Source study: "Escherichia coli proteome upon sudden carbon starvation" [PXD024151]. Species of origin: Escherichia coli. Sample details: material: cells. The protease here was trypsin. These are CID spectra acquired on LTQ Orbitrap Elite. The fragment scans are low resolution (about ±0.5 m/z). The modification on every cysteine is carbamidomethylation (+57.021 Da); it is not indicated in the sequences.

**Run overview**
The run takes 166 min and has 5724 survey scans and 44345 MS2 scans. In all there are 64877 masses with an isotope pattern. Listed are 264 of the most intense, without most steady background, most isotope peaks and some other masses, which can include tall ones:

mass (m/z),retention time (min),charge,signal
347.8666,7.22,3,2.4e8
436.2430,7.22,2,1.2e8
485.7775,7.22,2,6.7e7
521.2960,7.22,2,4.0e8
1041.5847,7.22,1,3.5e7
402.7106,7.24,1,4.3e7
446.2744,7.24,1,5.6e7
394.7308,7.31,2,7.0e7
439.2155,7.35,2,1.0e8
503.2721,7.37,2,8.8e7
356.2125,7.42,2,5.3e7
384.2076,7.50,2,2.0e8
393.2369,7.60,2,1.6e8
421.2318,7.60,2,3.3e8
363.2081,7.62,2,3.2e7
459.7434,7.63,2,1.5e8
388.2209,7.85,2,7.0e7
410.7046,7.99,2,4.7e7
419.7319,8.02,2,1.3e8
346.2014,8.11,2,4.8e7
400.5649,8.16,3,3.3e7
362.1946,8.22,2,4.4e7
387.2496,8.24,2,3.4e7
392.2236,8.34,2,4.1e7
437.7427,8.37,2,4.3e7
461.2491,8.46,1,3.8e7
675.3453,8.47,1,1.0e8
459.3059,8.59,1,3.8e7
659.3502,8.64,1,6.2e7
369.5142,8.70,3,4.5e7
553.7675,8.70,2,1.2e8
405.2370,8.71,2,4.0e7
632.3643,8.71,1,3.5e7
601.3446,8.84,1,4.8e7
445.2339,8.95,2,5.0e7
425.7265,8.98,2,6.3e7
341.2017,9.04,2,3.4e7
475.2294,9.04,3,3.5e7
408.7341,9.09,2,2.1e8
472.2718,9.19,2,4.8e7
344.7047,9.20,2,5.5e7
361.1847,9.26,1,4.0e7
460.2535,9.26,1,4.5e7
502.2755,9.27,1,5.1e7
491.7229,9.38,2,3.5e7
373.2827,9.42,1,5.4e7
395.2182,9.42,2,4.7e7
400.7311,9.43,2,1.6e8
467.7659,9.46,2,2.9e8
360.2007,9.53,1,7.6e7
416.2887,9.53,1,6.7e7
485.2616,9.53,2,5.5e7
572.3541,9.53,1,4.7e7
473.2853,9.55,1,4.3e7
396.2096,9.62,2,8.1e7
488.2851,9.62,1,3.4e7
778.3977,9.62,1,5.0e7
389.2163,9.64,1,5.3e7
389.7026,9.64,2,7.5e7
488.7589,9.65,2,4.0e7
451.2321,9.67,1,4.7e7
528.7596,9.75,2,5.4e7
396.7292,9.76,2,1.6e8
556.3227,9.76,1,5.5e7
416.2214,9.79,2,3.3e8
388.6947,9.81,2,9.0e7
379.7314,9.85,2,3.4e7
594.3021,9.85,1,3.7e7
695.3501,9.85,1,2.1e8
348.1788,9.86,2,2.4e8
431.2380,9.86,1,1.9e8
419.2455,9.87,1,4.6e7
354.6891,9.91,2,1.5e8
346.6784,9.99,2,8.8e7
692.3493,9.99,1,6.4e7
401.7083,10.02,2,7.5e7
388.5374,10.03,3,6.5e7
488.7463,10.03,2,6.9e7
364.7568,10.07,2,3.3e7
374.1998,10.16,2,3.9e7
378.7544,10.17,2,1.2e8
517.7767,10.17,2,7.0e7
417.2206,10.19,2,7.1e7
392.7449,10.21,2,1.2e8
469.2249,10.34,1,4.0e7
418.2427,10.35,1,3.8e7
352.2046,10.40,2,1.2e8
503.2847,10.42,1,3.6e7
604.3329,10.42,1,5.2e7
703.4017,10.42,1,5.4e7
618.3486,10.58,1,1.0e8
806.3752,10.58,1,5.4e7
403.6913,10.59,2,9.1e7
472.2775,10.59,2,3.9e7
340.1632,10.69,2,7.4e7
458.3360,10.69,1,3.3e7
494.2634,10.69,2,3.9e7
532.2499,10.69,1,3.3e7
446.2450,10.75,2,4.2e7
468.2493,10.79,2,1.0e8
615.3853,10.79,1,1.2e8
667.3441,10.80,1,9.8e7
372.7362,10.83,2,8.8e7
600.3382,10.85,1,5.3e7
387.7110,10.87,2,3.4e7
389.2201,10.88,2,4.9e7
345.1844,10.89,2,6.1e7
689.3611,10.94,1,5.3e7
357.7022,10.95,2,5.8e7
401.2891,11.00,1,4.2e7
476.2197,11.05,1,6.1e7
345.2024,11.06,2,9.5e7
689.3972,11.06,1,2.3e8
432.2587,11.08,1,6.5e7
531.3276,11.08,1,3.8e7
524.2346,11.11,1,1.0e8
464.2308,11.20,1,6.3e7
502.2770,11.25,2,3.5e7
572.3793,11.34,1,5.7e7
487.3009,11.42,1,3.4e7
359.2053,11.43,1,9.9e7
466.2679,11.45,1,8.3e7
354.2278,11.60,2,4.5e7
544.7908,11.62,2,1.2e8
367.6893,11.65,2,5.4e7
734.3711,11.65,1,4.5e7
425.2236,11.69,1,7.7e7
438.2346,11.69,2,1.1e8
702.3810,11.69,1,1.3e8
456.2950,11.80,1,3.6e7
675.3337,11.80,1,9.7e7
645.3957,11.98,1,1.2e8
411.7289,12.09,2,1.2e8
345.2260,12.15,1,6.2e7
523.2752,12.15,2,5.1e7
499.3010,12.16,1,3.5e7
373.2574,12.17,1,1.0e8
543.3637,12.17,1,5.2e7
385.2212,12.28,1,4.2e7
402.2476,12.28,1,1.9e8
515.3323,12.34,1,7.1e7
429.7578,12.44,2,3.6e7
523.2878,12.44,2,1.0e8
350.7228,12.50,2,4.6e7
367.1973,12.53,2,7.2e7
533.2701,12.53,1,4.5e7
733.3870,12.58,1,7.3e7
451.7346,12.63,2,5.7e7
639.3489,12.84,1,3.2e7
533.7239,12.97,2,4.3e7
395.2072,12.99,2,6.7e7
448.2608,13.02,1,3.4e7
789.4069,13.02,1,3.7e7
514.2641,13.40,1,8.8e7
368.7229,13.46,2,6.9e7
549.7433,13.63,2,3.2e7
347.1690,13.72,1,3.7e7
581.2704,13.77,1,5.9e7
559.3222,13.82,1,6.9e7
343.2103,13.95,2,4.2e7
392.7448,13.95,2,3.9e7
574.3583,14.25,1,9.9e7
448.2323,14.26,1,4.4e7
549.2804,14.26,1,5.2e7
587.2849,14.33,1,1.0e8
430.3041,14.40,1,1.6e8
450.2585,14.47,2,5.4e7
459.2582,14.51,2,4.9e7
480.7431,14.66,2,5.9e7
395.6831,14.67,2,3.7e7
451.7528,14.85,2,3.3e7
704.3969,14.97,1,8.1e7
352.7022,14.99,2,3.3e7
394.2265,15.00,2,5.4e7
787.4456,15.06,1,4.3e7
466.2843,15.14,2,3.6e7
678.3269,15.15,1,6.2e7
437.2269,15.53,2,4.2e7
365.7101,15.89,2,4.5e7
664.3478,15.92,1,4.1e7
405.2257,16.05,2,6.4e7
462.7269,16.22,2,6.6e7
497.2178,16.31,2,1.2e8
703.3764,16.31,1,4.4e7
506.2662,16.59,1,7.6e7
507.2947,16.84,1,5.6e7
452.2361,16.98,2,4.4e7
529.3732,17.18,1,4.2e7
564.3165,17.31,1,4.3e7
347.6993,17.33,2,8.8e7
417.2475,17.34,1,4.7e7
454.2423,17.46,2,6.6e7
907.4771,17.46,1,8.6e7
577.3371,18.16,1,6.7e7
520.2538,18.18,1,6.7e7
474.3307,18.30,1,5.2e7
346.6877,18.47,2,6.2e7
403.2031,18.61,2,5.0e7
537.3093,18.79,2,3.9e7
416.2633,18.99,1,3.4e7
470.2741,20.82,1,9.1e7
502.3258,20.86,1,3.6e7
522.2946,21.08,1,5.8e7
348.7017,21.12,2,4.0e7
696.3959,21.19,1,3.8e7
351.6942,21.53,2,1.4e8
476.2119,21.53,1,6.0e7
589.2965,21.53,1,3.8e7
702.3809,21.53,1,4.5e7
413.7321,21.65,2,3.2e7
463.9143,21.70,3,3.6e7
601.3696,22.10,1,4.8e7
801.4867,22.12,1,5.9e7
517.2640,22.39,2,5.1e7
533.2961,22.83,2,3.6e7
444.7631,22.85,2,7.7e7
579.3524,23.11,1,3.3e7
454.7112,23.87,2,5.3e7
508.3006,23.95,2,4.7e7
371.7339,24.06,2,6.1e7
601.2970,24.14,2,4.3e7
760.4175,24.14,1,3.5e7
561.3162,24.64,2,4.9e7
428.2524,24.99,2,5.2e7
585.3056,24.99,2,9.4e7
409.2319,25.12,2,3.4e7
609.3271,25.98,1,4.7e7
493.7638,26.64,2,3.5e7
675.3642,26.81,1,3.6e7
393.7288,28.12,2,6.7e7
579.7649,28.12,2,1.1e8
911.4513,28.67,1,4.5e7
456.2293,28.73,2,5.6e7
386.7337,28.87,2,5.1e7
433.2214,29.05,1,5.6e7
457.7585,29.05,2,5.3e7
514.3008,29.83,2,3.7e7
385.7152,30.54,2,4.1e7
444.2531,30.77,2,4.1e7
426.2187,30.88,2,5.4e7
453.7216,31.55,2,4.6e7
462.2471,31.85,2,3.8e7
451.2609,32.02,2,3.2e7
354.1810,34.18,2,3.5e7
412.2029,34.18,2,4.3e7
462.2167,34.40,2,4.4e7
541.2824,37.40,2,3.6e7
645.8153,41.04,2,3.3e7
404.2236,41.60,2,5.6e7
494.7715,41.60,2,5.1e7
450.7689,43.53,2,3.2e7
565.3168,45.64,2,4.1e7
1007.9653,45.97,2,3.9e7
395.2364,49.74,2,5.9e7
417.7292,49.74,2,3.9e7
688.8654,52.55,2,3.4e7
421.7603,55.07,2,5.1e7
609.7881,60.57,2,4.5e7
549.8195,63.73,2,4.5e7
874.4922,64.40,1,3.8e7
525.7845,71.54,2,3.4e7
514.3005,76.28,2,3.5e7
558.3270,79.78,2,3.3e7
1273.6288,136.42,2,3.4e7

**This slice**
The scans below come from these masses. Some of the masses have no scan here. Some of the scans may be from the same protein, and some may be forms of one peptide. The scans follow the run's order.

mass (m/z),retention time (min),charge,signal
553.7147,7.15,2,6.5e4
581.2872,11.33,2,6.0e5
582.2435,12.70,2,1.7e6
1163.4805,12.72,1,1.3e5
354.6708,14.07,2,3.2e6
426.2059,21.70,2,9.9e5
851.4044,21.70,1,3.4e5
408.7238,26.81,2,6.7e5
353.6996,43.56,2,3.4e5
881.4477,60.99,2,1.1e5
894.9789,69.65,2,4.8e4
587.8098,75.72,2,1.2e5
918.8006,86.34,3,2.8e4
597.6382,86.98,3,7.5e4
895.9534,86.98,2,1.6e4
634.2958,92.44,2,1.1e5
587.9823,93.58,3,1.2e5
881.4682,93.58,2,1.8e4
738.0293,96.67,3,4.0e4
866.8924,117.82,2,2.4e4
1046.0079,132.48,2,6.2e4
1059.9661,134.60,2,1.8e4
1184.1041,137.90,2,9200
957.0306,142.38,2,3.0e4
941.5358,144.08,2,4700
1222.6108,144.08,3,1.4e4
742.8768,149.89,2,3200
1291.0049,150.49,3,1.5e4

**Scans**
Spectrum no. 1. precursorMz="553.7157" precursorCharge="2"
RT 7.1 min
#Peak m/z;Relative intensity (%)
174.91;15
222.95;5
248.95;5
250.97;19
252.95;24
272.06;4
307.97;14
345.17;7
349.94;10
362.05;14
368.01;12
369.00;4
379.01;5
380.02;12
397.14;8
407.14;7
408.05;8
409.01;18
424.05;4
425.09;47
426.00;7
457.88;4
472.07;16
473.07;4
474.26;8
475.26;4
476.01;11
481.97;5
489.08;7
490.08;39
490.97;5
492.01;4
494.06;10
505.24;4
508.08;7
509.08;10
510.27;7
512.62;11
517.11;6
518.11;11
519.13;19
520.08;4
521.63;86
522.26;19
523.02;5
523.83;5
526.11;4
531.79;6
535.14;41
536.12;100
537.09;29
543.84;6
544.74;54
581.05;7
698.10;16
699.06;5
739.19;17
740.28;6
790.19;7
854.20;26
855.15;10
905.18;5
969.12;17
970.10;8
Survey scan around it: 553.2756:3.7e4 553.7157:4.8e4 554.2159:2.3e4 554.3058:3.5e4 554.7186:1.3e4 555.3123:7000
Assignment: HDDGTGDM[Oxidation]SR
Reliability: high
From: 6-phospho-beta-glucosidase BglA (bglA, Q46829)
Labelled peaks:
y_1 174.91
y_3 409.01
y_5 581.05
y_7 739.19
y_8 854.20
y_9 969.12
b_2 252.95
b_3 368.01
b_4 425.09
b_5 526.11
b_7 698.10
y_9-H2O++ 476.01
b_3-H2O 349.94
b_4-H2O 407.14
b_5-H2O 508.08
prec-H2O++ 544.74
b_3 isotope 369.00
b_4 isotope 426.00
b_7 isotope 699.06
y_7 isotope 740.28
y_8 isotope 855.15
y_9 isotope 970.10

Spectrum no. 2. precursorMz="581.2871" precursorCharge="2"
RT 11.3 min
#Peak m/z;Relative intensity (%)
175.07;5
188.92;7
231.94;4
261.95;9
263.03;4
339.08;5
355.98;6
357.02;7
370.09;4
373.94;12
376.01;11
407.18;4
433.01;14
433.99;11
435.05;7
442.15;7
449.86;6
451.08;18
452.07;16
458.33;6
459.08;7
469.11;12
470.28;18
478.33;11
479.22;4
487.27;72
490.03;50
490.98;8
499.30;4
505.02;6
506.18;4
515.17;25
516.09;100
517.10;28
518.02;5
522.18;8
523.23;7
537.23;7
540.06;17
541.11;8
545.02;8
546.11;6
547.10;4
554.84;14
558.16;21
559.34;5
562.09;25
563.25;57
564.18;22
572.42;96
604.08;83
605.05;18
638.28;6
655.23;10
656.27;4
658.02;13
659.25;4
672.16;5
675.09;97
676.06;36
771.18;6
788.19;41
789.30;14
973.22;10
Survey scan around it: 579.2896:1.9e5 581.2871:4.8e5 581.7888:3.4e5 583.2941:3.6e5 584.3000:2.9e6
Assignment: STGQLANGGNSR
Reliability: high
From: Penicillin-binding protein 1A (mrcA, P02918)
Labelled peaks:
y_1 175.07
y_2 261.95
y_3 376.01
y_4 433.01
y_5 490.03
y_6 604.08
y_7 675.09
y_8 788.19
y_10 973.22
b_2 188.92
b_4 373.94
b_6 558.16
b_7 672.16
y_7-NH3 658.02
y_8-NH3 771.18
b_4-H2O 355.98
b_4-NH3 357.02
b_5-H2O 469.11
b_6-H2O 540.06
a_5 459.08
y_10++ or b_5 487.27
prec-H2O++ 572.42
y_5 isotope 490.98
b_6 isotope 559.34
y_6 isotope 605.05
y_7 isotope 676.06
y_8 isotope 789.30

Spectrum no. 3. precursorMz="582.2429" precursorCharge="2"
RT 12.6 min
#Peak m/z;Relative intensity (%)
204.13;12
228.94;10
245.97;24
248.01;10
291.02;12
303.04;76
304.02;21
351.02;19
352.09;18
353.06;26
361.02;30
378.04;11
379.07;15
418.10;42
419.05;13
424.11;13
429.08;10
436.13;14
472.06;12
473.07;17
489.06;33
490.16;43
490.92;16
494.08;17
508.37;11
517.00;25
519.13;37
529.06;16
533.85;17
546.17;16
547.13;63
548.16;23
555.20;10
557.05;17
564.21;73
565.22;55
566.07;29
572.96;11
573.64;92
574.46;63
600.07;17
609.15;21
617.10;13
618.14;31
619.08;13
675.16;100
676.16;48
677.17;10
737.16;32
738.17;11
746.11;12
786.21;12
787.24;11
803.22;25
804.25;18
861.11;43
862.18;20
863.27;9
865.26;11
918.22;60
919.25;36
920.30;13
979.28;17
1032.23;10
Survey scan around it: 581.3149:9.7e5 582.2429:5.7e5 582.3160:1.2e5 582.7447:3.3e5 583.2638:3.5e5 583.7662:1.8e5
Assignment: MNDQGAEDQR
Reliability: high
From: a variant or close relative of Chaperone protein ClpB (clpB, P63285)
Labelled peaks:
y_2 303.04
y_3 418.10
y_4 547.13
y_5 618.14
y_6 675.16
y_7 803.22
y_8 918.22
y_9 1032.23
b_2 245.97
b_3 361.02
b_4 489.06
b_5 546.17
b_6 617.10
b_7 746.11
b_8 861.11
y_7-NH3 786.21
b_2-NH3 228.94
b_4-NH3 472.06
b_6-NH3 600.07
b_5-NH3 or y_4-H2O 529.06
prec-H2O++ 572.96
y_3 isotope 419.05
y_4 isotope 548.16
y_5 isotope 619.08
y_6 isotope 676.16
b_8 isotope 862.18
y_8 isotope 919.25

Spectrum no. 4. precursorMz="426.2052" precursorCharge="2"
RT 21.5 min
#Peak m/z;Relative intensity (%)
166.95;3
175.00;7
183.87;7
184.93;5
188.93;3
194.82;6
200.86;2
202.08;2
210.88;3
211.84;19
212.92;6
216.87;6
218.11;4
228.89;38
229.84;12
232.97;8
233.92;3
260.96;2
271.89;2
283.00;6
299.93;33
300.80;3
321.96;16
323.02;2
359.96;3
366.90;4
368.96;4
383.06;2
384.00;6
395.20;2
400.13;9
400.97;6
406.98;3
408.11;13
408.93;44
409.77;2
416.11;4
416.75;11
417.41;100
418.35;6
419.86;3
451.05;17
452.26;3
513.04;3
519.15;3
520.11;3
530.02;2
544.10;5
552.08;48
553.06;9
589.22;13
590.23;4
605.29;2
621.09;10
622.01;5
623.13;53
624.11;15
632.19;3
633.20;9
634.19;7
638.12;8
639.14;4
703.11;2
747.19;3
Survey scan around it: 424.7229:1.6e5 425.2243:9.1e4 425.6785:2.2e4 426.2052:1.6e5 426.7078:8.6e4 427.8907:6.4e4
Assignment: NNATEFR
Reliability: high
From: Anaerobic glycerol-3-phosphate dehydrogenase subunit B (glpB, P13033)
Labelled peaks:
y_1 175.00
y_2 321.96
y_3 451.05
y_4 552.08
y_5 623.13
b_2 228.89
b_3 299.93
b_5 530.02
b_2-H2O 210.88
b_2-NH3 211.84
b_3-NH3 283.00
b_4-H2O 383.06
b_4-NH3 384.00
b_5-NH3 513.04
a_2 200.86
a_3 271.89
prec-H2O++ 417.41
y_4 isotope 553.06
y_5 isotope 624.11

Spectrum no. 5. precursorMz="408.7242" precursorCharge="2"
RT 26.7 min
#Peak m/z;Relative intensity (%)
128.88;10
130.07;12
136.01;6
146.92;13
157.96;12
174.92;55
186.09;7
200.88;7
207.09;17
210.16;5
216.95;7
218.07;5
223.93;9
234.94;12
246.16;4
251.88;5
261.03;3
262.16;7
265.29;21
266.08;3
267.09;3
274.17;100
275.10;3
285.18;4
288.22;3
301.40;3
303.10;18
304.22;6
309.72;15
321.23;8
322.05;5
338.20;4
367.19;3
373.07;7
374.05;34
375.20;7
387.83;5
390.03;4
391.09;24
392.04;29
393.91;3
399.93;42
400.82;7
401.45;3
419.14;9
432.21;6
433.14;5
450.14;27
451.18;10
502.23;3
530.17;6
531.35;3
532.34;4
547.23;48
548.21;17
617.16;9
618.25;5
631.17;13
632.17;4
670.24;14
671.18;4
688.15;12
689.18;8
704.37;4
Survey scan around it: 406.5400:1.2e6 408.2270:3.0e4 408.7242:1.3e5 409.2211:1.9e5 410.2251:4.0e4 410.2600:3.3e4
Assignment: [Gln->pyro-Glu]-QSAPFRK
Reliability: high
From: Cell division protein ZapD (zapD, Q8X988)
Labelled peaks:
y_1 146.92
y_2 303.10
y_3 450.14
y_4 547.23
y_4++ 274.17
y_5++ 309.72
b_4 367.19
b_6 670.24
y_1-NH3 130.07
y_2-H2O 285.18
y_3-H2O 432.21
y_4-NH3 530.17
prec-H2O++ 399.93
y_3 isotope 451.18
y_4 isotope 548.21
b_6 isotope 671.18

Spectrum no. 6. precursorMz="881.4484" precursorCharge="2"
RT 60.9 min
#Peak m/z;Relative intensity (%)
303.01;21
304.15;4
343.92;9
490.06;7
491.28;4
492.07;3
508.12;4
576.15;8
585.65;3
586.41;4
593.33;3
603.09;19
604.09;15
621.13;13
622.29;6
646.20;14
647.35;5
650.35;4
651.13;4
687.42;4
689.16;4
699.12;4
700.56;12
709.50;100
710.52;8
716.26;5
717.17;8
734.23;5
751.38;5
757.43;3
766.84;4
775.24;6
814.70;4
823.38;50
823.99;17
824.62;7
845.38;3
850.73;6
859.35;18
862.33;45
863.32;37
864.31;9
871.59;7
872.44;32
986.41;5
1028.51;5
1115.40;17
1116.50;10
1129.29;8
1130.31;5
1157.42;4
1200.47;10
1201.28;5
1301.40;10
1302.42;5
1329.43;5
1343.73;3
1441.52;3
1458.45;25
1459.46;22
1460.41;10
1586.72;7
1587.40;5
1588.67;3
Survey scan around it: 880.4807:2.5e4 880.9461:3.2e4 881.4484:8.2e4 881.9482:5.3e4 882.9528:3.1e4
Assignment: unassigned

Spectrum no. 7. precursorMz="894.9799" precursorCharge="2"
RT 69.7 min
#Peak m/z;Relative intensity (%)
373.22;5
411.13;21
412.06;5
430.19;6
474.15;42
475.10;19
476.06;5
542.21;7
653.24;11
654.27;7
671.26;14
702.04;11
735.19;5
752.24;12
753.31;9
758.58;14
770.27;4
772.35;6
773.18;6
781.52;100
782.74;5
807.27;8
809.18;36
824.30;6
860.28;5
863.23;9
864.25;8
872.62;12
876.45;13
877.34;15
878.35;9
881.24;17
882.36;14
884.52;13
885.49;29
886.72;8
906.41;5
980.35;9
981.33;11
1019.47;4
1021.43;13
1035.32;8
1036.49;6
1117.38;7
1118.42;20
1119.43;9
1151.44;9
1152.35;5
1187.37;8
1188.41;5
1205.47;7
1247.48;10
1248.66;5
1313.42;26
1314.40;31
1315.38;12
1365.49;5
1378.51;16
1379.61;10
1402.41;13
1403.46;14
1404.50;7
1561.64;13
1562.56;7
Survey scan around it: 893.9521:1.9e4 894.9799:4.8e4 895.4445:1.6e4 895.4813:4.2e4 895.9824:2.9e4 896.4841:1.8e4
Assignment: not identified

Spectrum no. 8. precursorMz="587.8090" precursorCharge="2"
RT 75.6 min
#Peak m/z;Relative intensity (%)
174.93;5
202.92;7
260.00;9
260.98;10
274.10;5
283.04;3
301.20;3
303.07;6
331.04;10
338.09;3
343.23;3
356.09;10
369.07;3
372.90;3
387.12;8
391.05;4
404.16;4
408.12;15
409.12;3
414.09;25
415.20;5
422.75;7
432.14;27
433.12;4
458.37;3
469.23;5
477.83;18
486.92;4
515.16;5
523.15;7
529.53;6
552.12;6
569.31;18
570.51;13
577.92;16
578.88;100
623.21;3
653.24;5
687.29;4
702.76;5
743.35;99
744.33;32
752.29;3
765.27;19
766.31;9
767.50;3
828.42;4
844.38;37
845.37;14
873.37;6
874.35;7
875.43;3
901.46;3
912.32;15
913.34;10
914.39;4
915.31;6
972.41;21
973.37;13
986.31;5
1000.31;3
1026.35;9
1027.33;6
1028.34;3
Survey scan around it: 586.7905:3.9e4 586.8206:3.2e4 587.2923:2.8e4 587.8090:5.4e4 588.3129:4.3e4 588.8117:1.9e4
Assignment: AMGATPMQIVR
Reliability: high
From: D-methionine transport system permease protein MetI (metI, Q8X800)
Labelled peaks:
y_2 274.10
y_3 387.12
y_4 515.16
y_6 743.35
y_7 844.38
y_7++ 422.75
y_9 972.41
b_2 202.92
b_3 260.00
b_4 331.04
b_5 432.14
b_9 901.46
b_10 1000.31
y_3-H2O 369.07
y_9-H2O++ 477.83
b_5-H2O 414.09
a_4 303.07
a_9 873.37
prec-H2O++ 578.88
b_5-H2O isotope 415.20
b_5 isotope 433.12
y_6 isotope 744.33
y_7 isotope 845.37
y_9 isotope 973.37

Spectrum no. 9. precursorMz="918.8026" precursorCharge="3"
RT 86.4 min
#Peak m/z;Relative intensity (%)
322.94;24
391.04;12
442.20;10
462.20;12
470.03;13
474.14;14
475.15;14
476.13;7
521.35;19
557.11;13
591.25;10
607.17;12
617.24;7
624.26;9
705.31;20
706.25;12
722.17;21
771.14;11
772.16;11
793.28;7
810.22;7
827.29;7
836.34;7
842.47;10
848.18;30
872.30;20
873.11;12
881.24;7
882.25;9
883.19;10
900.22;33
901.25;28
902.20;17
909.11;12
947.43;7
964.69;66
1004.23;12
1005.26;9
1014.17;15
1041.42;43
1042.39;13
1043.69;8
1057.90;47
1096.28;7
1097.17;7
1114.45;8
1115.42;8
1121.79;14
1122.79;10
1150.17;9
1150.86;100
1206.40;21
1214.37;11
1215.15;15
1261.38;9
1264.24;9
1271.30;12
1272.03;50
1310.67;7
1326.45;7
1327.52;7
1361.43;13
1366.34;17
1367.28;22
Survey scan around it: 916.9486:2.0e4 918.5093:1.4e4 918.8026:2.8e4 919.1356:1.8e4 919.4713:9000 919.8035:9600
Assignment: LVNQGESVAICEQIGDPATSKGPVER
Reliability: high
From: DNA mismatch repair protein MutS (mutS, P23909)
Labelled peaks:
y_5 557.11
y_10 1041.42
y_10++ 521.35
y_16++ 872.30
y_18++ 964.69
y_19++ 1014.17
y_20++ 1057.90
y_22++ 1150.86
y_24++ 1272.03
b_8 827.29
b_6-NH3 624.26
y_10 isotope 1042.39

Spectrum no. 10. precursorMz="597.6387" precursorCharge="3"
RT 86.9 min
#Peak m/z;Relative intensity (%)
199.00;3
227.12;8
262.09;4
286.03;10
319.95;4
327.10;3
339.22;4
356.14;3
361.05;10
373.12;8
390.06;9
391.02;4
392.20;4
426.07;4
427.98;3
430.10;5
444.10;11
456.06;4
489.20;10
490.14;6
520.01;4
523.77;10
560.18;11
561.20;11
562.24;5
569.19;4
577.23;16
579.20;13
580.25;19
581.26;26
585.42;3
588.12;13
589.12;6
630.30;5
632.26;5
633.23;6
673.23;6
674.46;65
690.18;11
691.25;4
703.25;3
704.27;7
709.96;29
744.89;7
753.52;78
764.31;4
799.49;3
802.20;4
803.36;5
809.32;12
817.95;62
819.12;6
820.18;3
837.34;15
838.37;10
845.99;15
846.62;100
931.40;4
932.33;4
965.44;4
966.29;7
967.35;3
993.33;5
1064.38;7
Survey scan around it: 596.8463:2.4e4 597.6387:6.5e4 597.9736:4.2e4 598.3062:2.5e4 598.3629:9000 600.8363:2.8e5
Assignment: VGESAWDNNKITDTLK
Reliability: high
From: Penicillin-binding protein 1A (mrcA, P02918)
Labelled peaks:
y_3 361.05
y_5 577.23
y_6 690.18
y_9++ 523.77
y_10++ 581.26
y_11++ 674.46
y_12++ 709.96
y_13++ 753.52
y_14++ 817.95
y_15++ 846.62
b_3 286.03
b_4 373.12
b_5 444.10
b_6 630.30
b_8++ 430.10
y_5-NH3 560.18
y_15-H2O++ 837.34
b_5-H2O 426.07
y_14-NH3++ or y_14-H2O++ 809.32
y_6 isotope 691.25

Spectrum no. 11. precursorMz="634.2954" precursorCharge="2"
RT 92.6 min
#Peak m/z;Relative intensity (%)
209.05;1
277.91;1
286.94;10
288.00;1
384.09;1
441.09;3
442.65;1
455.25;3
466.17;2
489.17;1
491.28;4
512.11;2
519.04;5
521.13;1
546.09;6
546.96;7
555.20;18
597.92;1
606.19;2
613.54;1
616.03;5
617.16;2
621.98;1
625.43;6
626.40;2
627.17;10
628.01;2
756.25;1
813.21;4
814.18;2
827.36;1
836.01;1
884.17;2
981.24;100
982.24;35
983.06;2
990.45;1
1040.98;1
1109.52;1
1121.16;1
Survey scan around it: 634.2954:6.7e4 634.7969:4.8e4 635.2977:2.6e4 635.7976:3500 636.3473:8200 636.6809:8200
Assignment: SAQPAWDAYMK
Reliability: high
From: Penicillin-binding protein 1A (mrcA, P02918)
Labelled peaks:
y_3 441.09
y_5 627.17
y_6 813.21
y_8 981.24
y_8++ 491.28
y_9++ 555.20
b_3 286.94
b_5 455.25
y_9-H2O++ 546.09
prec-H2O++ 625.43
y_5 isotope 628.01
y_6 isotope 814.18
y_8 isotope 982.24

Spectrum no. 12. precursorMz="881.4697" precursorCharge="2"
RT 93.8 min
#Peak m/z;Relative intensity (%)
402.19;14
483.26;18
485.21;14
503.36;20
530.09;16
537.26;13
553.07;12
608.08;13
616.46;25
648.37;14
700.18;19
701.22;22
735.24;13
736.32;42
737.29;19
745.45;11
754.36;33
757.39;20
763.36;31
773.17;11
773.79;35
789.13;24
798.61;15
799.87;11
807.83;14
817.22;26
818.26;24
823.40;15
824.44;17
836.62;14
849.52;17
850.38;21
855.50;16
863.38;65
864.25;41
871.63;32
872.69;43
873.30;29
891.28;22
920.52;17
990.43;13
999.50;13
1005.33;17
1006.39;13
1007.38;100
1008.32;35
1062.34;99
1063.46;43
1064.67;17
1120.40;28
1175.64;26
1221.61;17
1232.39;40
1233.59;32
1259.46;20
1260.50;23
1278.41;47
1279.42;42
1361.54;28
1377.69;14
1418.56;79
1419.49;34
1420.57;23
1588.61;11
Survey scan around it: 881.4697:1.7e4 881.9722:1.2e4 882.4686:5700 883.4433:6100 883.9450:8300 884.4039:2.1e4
Assignment: GASKGEGLGNQFLTNIR
Reliability: high
From: Ribosome-binding ATPase YchF (ychF, P0ABU3)
Labelled peaks:
y_3 402.19
y_6 763.36
y_7 891.28
y_8 1005.33
y_9 1062.34
y_10 1175.64
y_11 1232.39
y_12 1361.54
y_13 1418.56
y_14++ 773.79
y_15++ 817.22
b_6 530.09
b_8 700.18
b_9 757.39
b_11 999.50
b_13 1259.46
y_4-H2O 485.21
y_4 or y_8++ 503.36
prec-H2O++ 872.69
y_8 isotope 1006.39
y_9 isotope 1063.46
y_11 isotope 1233.59
y_13 isotope 1419.49

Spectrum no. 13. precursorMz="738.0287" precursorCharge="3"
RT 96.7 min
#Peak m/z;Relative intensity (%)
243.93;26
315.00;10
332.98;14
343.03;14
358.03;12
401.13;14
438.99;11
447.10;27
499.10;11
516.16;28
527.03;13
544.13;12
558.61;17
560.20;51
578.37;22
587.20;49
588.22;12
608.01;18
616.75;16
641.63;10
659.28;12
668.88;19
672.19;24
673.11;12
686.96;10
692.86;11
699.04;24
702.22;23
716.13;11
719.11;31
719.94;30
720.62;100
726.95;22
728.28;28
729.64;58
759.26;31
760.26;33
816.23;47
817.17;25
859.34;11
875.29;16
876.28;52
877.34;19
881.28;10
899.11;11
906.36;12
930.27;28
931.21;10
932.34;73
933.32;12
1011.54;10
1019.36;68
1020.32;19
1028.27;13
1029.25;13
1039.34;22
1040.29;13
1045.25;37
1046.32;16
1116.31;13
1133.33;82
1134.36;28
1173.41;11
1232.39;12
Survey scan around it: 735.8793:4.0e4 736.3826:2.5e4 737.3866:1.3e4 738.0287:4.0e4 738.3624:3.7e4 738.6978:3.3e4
Assignment: KQTSLNGFYQDNGGDADLLR
Reliability: high
From: Cell division protein ZapD (zapD, Q8X988)
Labelled peaks:
y_3 401.13
y_4 516.16
y_5 587.20
y_6 702.22
y_7 759.26
y_8 816.23
y_9 930.27
y_10 1045.25
y_11 1173.41
y_12++ 668.88
b_3 358.03
b_6 672.19
b_8 876.28
b_9 1039.34
b_11++ 641.63
b_17++ 906.36
b_19++ 1019.36
y_4-NH3 499.10
y_10-NH3 1028.27
y_5 isotope 588.22
b_6 isotope 673.11
y_8 isotope 817.17
b_8 isotope 877.34
y_9 isotope 931.21
b_9 isotope 1040.29
y_10 isotope 1046.32

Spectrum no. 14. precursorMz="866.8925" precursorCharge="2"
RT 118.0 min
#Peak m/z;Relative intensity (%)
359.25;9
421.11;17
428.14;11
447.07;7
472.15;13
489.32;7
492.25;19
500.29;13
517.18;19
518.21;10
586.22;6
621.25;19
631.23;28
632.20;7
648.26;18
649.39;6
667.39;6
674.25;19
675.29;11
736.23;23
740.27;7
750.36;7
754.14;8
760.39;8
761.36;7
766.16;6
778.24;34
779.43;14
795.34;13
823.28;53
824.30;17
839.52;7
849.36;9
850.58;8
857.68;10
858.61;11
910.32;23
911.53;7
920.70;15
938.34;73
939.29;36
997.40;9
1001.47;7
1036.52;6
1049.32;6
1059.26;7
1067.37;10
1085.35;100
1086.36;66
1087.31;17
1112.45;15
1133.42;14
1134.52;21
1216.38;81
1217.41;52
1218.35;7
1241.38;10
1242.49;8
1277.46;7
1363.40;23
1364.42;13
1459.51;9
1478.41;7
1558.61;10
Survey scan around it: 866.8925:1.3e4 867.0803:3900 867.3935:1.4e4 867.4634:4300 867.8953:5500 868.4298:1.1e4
Assignment: ALANFMFDSDEAM[Oxidation]VR
Reliability: high
From: Chaperone protein ClpB (clpB, P63285)
Labelled peaks:
y_3 421.11
y_4 492.25
y_5 621.25
y_6 736.23
y_7 823.28
y_8 938.34
y_9 1085.35
y_10 1216.38
y_11 1363.40
b_5 517.18
b_6 648.26
b_7 795.34
b_8 910.32
b_9 997.40
b_10 1112.45
b_11 1241.38
b_13 1459.51
b_14 1558.61
y_9-H2O 1067.37
b_5-NH3 500.29
b_6-NH3 631.23
b_7-NH3 778.24
a_5 489.32
prec-H2O++ 857.68
b_6-NH3 isotope 632.20
b_6 isotope 649.39
b_7-NH3 isotope 779.43
y_7 isotope 824.30
y_8 isotope 939.29
y_9 isotope 1086.36
y_10 isotope 1217.41
b_11 isotope 1242.49
y_11 isotope 1364.42

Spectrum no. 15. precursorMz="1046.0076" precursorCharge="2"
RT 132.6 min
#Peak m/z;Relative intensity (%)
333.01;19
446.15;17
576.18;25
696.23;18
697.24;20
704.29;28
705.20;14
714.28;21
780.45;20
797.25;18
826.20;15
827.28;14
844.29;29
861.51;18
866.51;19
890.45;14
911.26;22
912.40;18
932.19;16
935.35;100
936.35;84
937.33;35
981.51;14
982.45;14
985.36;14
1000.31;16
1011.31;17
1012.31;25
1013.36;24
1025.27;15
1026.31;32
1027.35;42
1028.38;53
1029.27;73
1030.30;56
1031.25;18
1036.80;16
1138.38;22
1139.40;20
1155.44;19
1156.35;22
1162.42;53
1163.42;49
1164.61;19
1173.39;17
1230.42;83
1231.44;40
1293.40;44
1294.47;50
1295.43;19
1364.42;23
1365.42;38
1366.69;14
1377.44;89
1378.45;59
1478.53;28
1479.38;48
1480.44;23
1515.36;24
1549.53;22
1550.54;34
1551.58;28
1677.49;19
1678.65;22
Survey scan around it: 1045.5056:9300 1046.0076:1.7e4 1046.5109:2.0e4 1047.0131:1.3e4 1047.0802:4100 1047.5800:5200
Assignment: SALNTNIFGEPGWQGTGWR
Reliability: fairly high
From: Penicillin-binding protein 1A (mrcA, P02918)
Labelled peaks:
y_5 576.18
y_6 704.29
y_7 890.45
y_10 1173.39
y_11 1230.42
y_12 1377.44
b_7 714.28
b_8 861.51
y_10-H2O 1155.44
y_10-NH3 1156.35
b_7-H2O 696.23
b_7-NH3 697.24
b_8-NH3 844.29
prec-H2O++ 1036.80
y_6 isotope 705.20
y_11 isotope 1231.44
y_12 isotope 1378.45

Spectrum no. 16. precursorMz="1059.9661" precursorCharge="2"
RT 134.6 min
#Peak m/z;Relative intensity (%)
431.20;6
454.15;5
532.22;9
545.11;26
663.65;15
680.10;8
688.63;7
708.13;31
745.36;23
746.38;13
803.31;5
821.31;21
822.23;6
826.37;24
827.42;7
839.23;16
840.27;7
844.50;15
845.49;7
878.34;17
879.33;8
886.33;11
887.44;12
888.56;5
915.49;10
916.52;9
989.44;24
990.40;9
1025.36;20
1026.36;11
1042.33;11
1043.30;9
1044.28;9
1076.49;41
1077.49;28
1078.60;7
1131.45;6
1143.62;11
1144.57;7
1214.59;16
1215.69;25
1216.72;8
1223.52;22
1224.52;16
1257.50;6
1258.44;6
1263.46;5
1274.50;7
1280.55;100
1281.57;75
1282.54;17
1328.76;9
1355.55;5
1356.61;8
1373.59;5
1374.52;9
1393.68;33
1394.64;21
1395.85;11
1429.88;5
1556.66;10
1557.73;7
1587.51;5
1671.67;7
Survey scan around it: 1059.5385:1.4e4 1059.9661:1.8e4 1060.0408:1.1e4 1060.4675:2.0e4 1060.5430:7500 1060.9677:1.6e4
Assignment: EGTCDYLGFSYYMTNAVK
Reliability: high
From: 6-phospho-beta-glucosidase BglA (bglA, Q46829)
Labelled peaks:
y_4 431.20
y_5 532.22
y_7 826.37
y_8 989.44
y_9 1076.49
y_10 1223.52
y_11 1280.55
y_12 1393.68
y_13 1556.66
y_14 1671.67
b_7 839.23
b_13 1587.51
y_11-NH3 1263.46
b_5-H2O 545.11
b_6-H2O 708.13
b_7-H2O 821.31
b_8-H2O 878.34
b_9-H2O 1025.36
y_7 isotope 827.42
b_7 isotope 840.27
b_8-H2O isotope 879.33
y_8 isotope 990.40
b_9-H2O isotope 1026.36
y_9 isotope 1077.49
y_10 isotope 1224.52
y_11 isotope 1281.57
y_12 isotope 1394.64
y_13 isotope 1557.73

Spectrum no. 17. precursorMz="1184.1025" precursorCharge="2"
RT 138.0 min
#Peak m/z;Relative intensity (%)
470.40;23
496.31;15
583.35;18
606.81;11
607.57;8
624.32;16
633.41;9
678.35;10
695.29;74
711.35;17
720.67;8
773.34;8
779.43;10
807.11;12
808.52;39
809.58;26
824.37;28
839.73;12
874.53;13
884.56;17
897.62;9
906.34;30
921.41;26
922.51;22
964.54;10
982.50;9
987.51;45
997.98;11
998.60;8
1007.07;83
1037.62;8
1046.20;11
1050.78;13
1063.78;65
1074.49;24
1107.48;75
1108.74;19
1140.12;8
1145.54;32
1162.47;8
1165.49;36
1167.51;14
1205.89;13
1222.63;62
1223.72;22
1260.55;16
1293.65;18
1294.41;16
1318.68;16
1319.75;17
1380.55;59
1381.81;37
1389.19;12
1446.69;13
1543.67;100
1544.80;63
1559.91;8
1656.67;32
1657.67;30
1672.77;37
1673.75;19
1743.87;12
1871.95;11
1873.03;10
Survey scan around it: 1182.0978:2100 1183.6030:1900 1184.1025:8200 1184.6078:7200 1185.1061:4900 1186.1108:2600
Assignment: LQIPMQIYSADGELIAQYGEK
Reliability: high
From: Penicillin-binding protein 1A (mrcA, P02918)
Labelled peaks:
y_4 496.31
y_5 624.32
y_6 695.29
y_7 808.52
y_8 921.41
y_10 1107.48
y_11 1222.63
y_12 1293.65
y_13 1380.55
y_14 1543.67
y_15 1656.67
y_18++ 1007.07
y_19++ 1063.78
b_5 583.35
b_6 711.35
b_7 824.37
b_8 987.51
b_9 1074.49
b_10 1145.54
b_11 1260.55
b_13 1446.69
b_15 1672.77
b_16 1743.87
b_17 1871.95
y_18-H2O++ 997.98
y_7 isotope 809.58
y_11 isotope 1223.72
y_14 isotope 1544.80
y_15 isotope 1657.67
b_15 isotope 1673.75
b_17 isotope 1873.03

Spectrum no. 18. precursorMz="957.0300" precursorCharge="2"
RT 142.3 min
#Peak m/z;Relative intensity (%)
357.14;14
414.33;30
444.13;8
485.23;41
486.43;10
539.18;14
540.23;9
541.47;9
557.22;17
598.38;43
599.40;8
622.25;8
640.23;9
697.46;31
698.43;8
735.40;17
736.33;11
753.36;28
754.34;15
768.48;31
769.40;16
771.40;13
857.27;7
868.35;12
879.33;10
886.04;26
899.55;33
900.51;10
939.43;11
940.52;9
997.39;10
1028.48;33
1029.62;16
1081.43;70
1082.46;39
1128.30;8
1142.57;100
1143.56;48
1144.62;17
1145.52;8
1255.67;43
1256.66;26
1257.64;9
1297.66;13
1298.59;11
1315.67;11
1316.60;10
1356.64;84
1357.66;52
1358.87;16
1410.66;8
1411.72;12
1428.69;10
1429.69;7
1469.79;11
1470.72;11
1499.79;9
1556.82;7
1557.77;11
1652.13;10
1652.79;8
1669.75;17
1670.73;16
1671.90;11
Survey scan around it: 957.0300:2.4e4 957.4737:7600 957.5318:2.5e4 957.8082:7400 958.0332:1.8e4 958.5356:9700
Assignment: TVDQLTLNEMAVIAGLPK
Reliability: high
From: Penicillin-binding protein 1A (mrcA, P02918)
Labelled peaks:
y_3 357.14
y_4 414.33
y_5 485.23
y_6 598.38
y_7 697.46
y_8 768.48
y_9 899.55
y_10 1028.48
y_11 1142.57
y_12 1255.67
y_13 1356.64
y_14 1469.79
y_14++ 735.40
b_4 444.13
b_5 557.22
b_7 771.40
b_10 1145.52
b_12 1315.67
b_13 1428.69
b_14 1499.79
b_15 1556.82
b_16 1669.75
b_5-H2O 539.18
b_6-H2O 640.23
b_7-H2O 753.36
b_8-NH3 868.35
b_9-NH3 997.39
b_10-NH3 1128.30
b_12-H2O 1297.66
b_13-H2O 1410.66
b_13-NH3 1411.72
b_16-NH3 1652.79
y_5 isotope 486.43
y_6 isotope 599.40
y_7 isotope 698.43
y_8 isotope 769.40
y_9 isotope 900.51
y_10 isotope 1029.62
y_11 isotope 1143.56
y_12 isotope 1256.66
b_12 isotope 1316.60
y_13 isotope 1357.66
b_13 isotope 1429.69
y_14 isotope 1470.72
b_16 isotope 1670.73

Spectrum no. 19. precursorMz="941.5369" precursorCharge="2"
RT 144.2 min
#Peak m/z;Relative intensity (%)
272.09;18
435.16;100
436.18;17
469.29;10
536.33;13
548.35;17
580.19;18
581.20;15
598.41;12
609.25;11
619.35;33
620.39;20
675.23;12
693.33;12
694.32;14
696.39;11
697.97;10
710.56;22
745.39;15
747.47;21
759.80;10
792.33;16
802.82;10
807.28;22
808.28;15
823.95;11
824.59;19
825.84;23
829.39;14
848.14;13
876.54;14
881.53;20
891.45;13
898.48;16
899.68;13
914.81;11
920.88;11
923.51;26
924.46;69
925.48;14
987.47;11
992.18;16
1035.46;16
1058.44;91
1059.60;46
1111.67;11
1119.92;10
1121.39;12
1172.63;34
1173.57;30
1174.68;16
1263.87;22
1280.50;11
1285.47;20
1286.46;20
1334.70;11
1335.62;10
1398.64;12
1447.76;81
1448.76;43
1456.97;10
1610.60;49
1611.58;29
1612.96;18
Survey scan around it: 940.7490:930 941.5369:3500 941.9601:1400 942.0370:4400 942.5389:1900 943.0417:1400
Assignment: NALQGLLNPITQAIYPR
Reliability: high
From: Putative O-antigen transporter (rfbX, P37746)
Labelled peaks:
y_2 272.09
y_3 435.16
y_4 548.35
y_5 619.35
y_6 747.47
y_9 1058.44
y_10 1172.63
y_11 1285.47
y_12 1398.64
y_14++ 792.33
b_7 710.56
b_8 824.59
b_13 1334.70
b_14 1447.76
b_15 1610.60
b_6-NH3 580.19
b_7-NH3 693.33
b_8-NH3 807.28
y_3 isotope 436.18
y_9 isotope 1059.60
y_10 isotope 1173.57
y_11 isotope 1286.46
b_13 isotope 1335.62
b_14 isotope 1448.76
b_15 isotope 1611.58

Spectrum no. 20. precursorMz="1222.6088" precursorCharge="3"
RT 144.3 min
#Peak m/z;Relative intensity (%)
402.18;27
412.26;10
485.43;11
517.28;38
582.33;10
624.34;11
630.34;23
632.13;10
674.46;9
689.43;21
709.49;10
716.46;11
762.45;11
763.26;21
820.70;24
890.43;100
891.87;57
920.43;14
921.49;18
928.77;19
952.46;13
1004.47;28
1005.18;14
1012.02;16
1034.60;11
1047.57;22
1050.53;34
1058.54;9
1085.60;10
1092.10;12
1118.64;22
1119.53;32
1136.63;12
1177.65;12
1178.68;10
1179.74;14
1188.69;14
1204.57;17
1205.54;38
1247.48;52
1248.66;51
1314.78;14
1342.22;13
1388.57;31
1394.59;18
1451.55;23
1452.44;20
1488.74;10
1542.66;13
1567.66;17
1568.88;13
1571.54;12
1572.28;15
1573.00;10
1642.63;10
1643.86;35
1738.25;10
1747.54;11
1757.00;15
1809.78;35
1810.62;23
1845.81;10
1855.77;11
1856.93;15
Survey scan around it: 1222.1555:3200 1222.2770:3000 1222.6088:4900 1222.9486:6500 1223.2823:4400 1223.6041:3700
Assignment: YLSFLTLKPTMYIANVNEDGFENNPYLDQVR picked at isotope +1
Reliability: very low
Runners-up: YLSFLTLKPTMYIANVN[Deamidated]EDGFENNPYLDQVR (very low); YLSFLTLKPTMYIAN[Deamidated]VNEDGFENNPYLDQVR (very low)
From: Ribosome-binding ATPase YchF (ychF, P0ABU3), if the peptide is right
Labelled peaks (first sequence):
y_3 402.18
y_4 517.28
y_5 630.34
y_7 890.43
y_8 1004.47
y_9 1118.64
y_10 1247.48
y_11 1394.59
y_12 1451.55
y_15 1809.78
y_17++ 1012.02
y_18++ 1047.57
b_5 624.34
b_15 1757.00
b_16++ 928.77
b_18++ 1050.53
b_24++ 1388.57
y_10 isotope 1248.66
y_12 isotope 1452.44
y_15 isotope 1810.62

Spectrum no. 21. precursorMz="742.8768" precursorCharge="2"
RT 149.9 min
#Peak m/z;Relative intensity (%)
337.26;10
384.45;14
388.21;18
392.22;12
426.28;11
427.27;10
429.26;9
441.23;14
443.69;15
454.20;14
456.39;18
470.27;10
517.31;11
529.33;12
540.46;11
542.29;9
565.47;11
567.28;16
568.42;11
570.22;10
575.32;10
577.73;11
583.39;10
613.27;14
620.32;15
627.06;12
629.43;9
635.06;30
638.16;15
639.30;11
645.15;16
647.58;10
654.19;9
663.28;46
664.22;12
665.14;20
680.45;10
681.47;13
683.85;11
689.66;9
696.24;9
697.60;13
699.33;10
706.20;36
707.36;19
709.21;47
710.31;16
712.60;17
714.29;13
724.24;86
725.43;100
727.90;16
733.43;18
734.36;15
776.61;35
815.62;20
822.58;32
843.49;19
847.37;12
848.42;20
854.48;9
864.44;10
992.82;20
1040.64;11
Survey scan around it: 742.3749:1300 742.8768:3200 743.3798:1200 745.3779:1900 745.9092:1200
Assignment: [Gln->pyro-Glu]-QDNLLAAIWQDSK
Reliability: high
From: DNA mismatch repair protein MutS (mutS, P23909)
Labelled peaks:
y_5 663.28
y_6 776.61
y_7 847.37
b_4 454.20
b_5 567.28
b_6 638.16
b_7 709.21
b_8 822.58
b_6-H2O 620.32
a_4 426.28
y_5 isotope 664.22
b_7 isotope 710.31

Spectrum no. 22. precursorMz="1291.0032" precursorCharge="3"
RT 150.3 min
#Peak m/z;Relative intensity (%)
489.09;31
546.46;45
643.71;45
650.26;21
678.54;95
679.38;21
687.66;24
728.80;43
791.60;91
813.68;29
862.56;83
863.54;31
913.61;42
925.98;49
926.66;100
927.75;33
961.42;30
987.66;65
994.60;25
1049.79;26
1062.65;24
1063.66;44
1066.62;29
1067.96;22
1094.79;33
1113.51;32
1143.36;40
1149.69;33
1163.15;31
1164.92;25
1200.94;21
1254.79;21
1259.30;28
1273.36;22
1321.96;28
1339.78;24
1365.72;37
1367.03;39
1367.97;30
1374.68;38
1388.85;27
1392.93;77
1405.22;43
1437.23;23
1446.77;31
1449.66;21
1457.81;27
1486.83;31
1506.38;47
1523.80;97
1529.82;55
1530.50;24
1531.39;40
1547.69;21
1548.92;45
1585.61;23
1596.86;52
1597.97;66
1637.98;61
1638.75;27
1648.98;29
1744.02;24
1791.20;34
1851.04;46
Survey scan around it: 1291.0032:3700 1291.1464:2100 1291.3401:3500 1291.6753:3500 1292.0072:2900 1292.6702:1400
Assignment: ALPTYGPLLPAAVTSANPQEATAMLADGSTVALSMEGVR
Reliability: medium
Runners-up: ALPTYGPLLPAAVTSANPQQATAMLADGSTVALSMEGVR picked at isotope +1 (very low)
The evidence is split between these peptides.
From: Penicillin-binding protein 1A (mrcA, P02918) (or a close relative), if the peptide is right
Labelled peaks (first sequence):
y_6 678.54
y_7 791.60
y_8 862.56
y_9 961.42
y_10 1062.65
y_11 1149.69
y_13 1321.96
y_14 1392.93
y_31++ 1529.82
b_5 546.46
b_8 813.68
b_9 926.66
b_11 1094.79
b_14 1365.72
b_16 1523.80
b_17 1637.98
b_29++ 1405.22
b_20-H2O++ 987.66
y_6 isotope 679.38
y_8 isotope 863.54
b_9 isotope 927.75

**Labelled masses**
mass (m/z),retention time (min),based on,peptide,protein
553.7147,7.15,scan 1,HDDGTGDM[Oxidation]SR,bglA
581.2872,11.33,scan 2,STGQLANGGNSR,mrcA
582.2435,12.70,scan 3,MNDQGAEDQR,a variant or close relative of clpB
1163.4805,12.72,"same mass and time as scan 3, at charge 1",MNDQGAEDQR,a variant or close relative of clpB
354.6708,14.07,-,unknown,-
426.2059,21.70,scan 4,NNATEFR,glpB
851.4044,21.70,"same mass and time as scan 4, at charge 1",NNATEFR,glpB
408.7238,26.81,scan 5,[Gln->pyro-Glu]-QSAPFRK,zapD
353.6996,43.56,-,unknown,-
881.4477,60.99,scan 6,unknown,-
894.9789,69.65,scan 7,unknown,-
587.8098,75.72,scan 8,AMGATPMQIVR,metI
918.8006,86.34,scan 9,LVNQGESVAICEQIGDPATSKGPVER,mutS
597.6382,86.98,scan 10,VGESAWDNNKITDTLK,mrcA
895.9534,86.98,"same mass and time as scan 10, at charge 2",VGESAWDNNKITDTLK,mrcA
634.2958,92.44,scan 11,SAQPAWDAYMK,mrcA
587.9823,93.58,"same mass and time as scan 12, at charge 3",GASKGEGLGNQFLTNIR,ychF
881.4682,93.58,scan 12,GASKGEGLGNQFLTNIR,ychF
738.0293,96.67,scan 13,KQTSLNGFYQDNGGDADLLR,zapD
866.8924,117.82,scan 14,ALANFMFDSDEAM[Oxidation]VR,clpB
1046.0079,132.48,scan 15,SALNTNIFGEPGWQGTGWR,mrcA
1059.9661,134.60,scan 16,EGTCDYLGFSYYMTNAVK,bglA
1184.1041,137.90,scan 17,LQIPMQIYSADGELIAQYGEK,mrcA
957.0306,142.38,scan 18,TVDQLTLNEMAVIAGLPK,mrcA
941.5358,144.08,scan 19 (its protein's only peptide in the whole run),NALQGLLNPITQAIYPR,rfbX (rests on one peptide)
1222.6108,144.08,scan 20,YLSFLTLKPTMYIANVNEDGFENNPYLDQVR picked at isotope +1 (only a guess),"ychF, if the peptide is right"
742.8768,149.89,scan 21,[Gln->pyro-Glu]-QDNLLAAIWQDSK,mutS
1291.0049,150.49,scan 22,ALPTYGPLLPAAVTSANPQEATAMLADGSTVALSMEGVR (uncertain),"mrcA (or a close relative), if the peptide is right"

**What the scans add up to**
- Scans 1 and 16: 2 peptides of 6-phospho-beta-glucosidase BglA (bglA, Q46829). These scans cover residues 306-323 and 450-459 of its 479 residues.
- Scans 2, 10, 11, 15, 17 and 18: 6 peptides of Penicillin-binding protein 1A (mrcA, P02918). These scans cover residues 44-64, 187-204, 326-341, 685-703, 772-782 and 807-818 of its 850 residues. Scan 22 may belong here too.
- Scans 3 and 14: 2 peptides of Chaperone protein ClpB (clpB, P63285) or of its close relatives.
- Scans 5 and 13: 2 peptides of Cell division protein ZapD (zapD, Q8X988). These scans cover residues 177-202 of its 247 residues.
- Scans 9 and 21: 2 peptides of DNA mismatch repair protein MutS (mutS, P23909). These scans cover residues 83-108 and 129-141 of its 853 residues.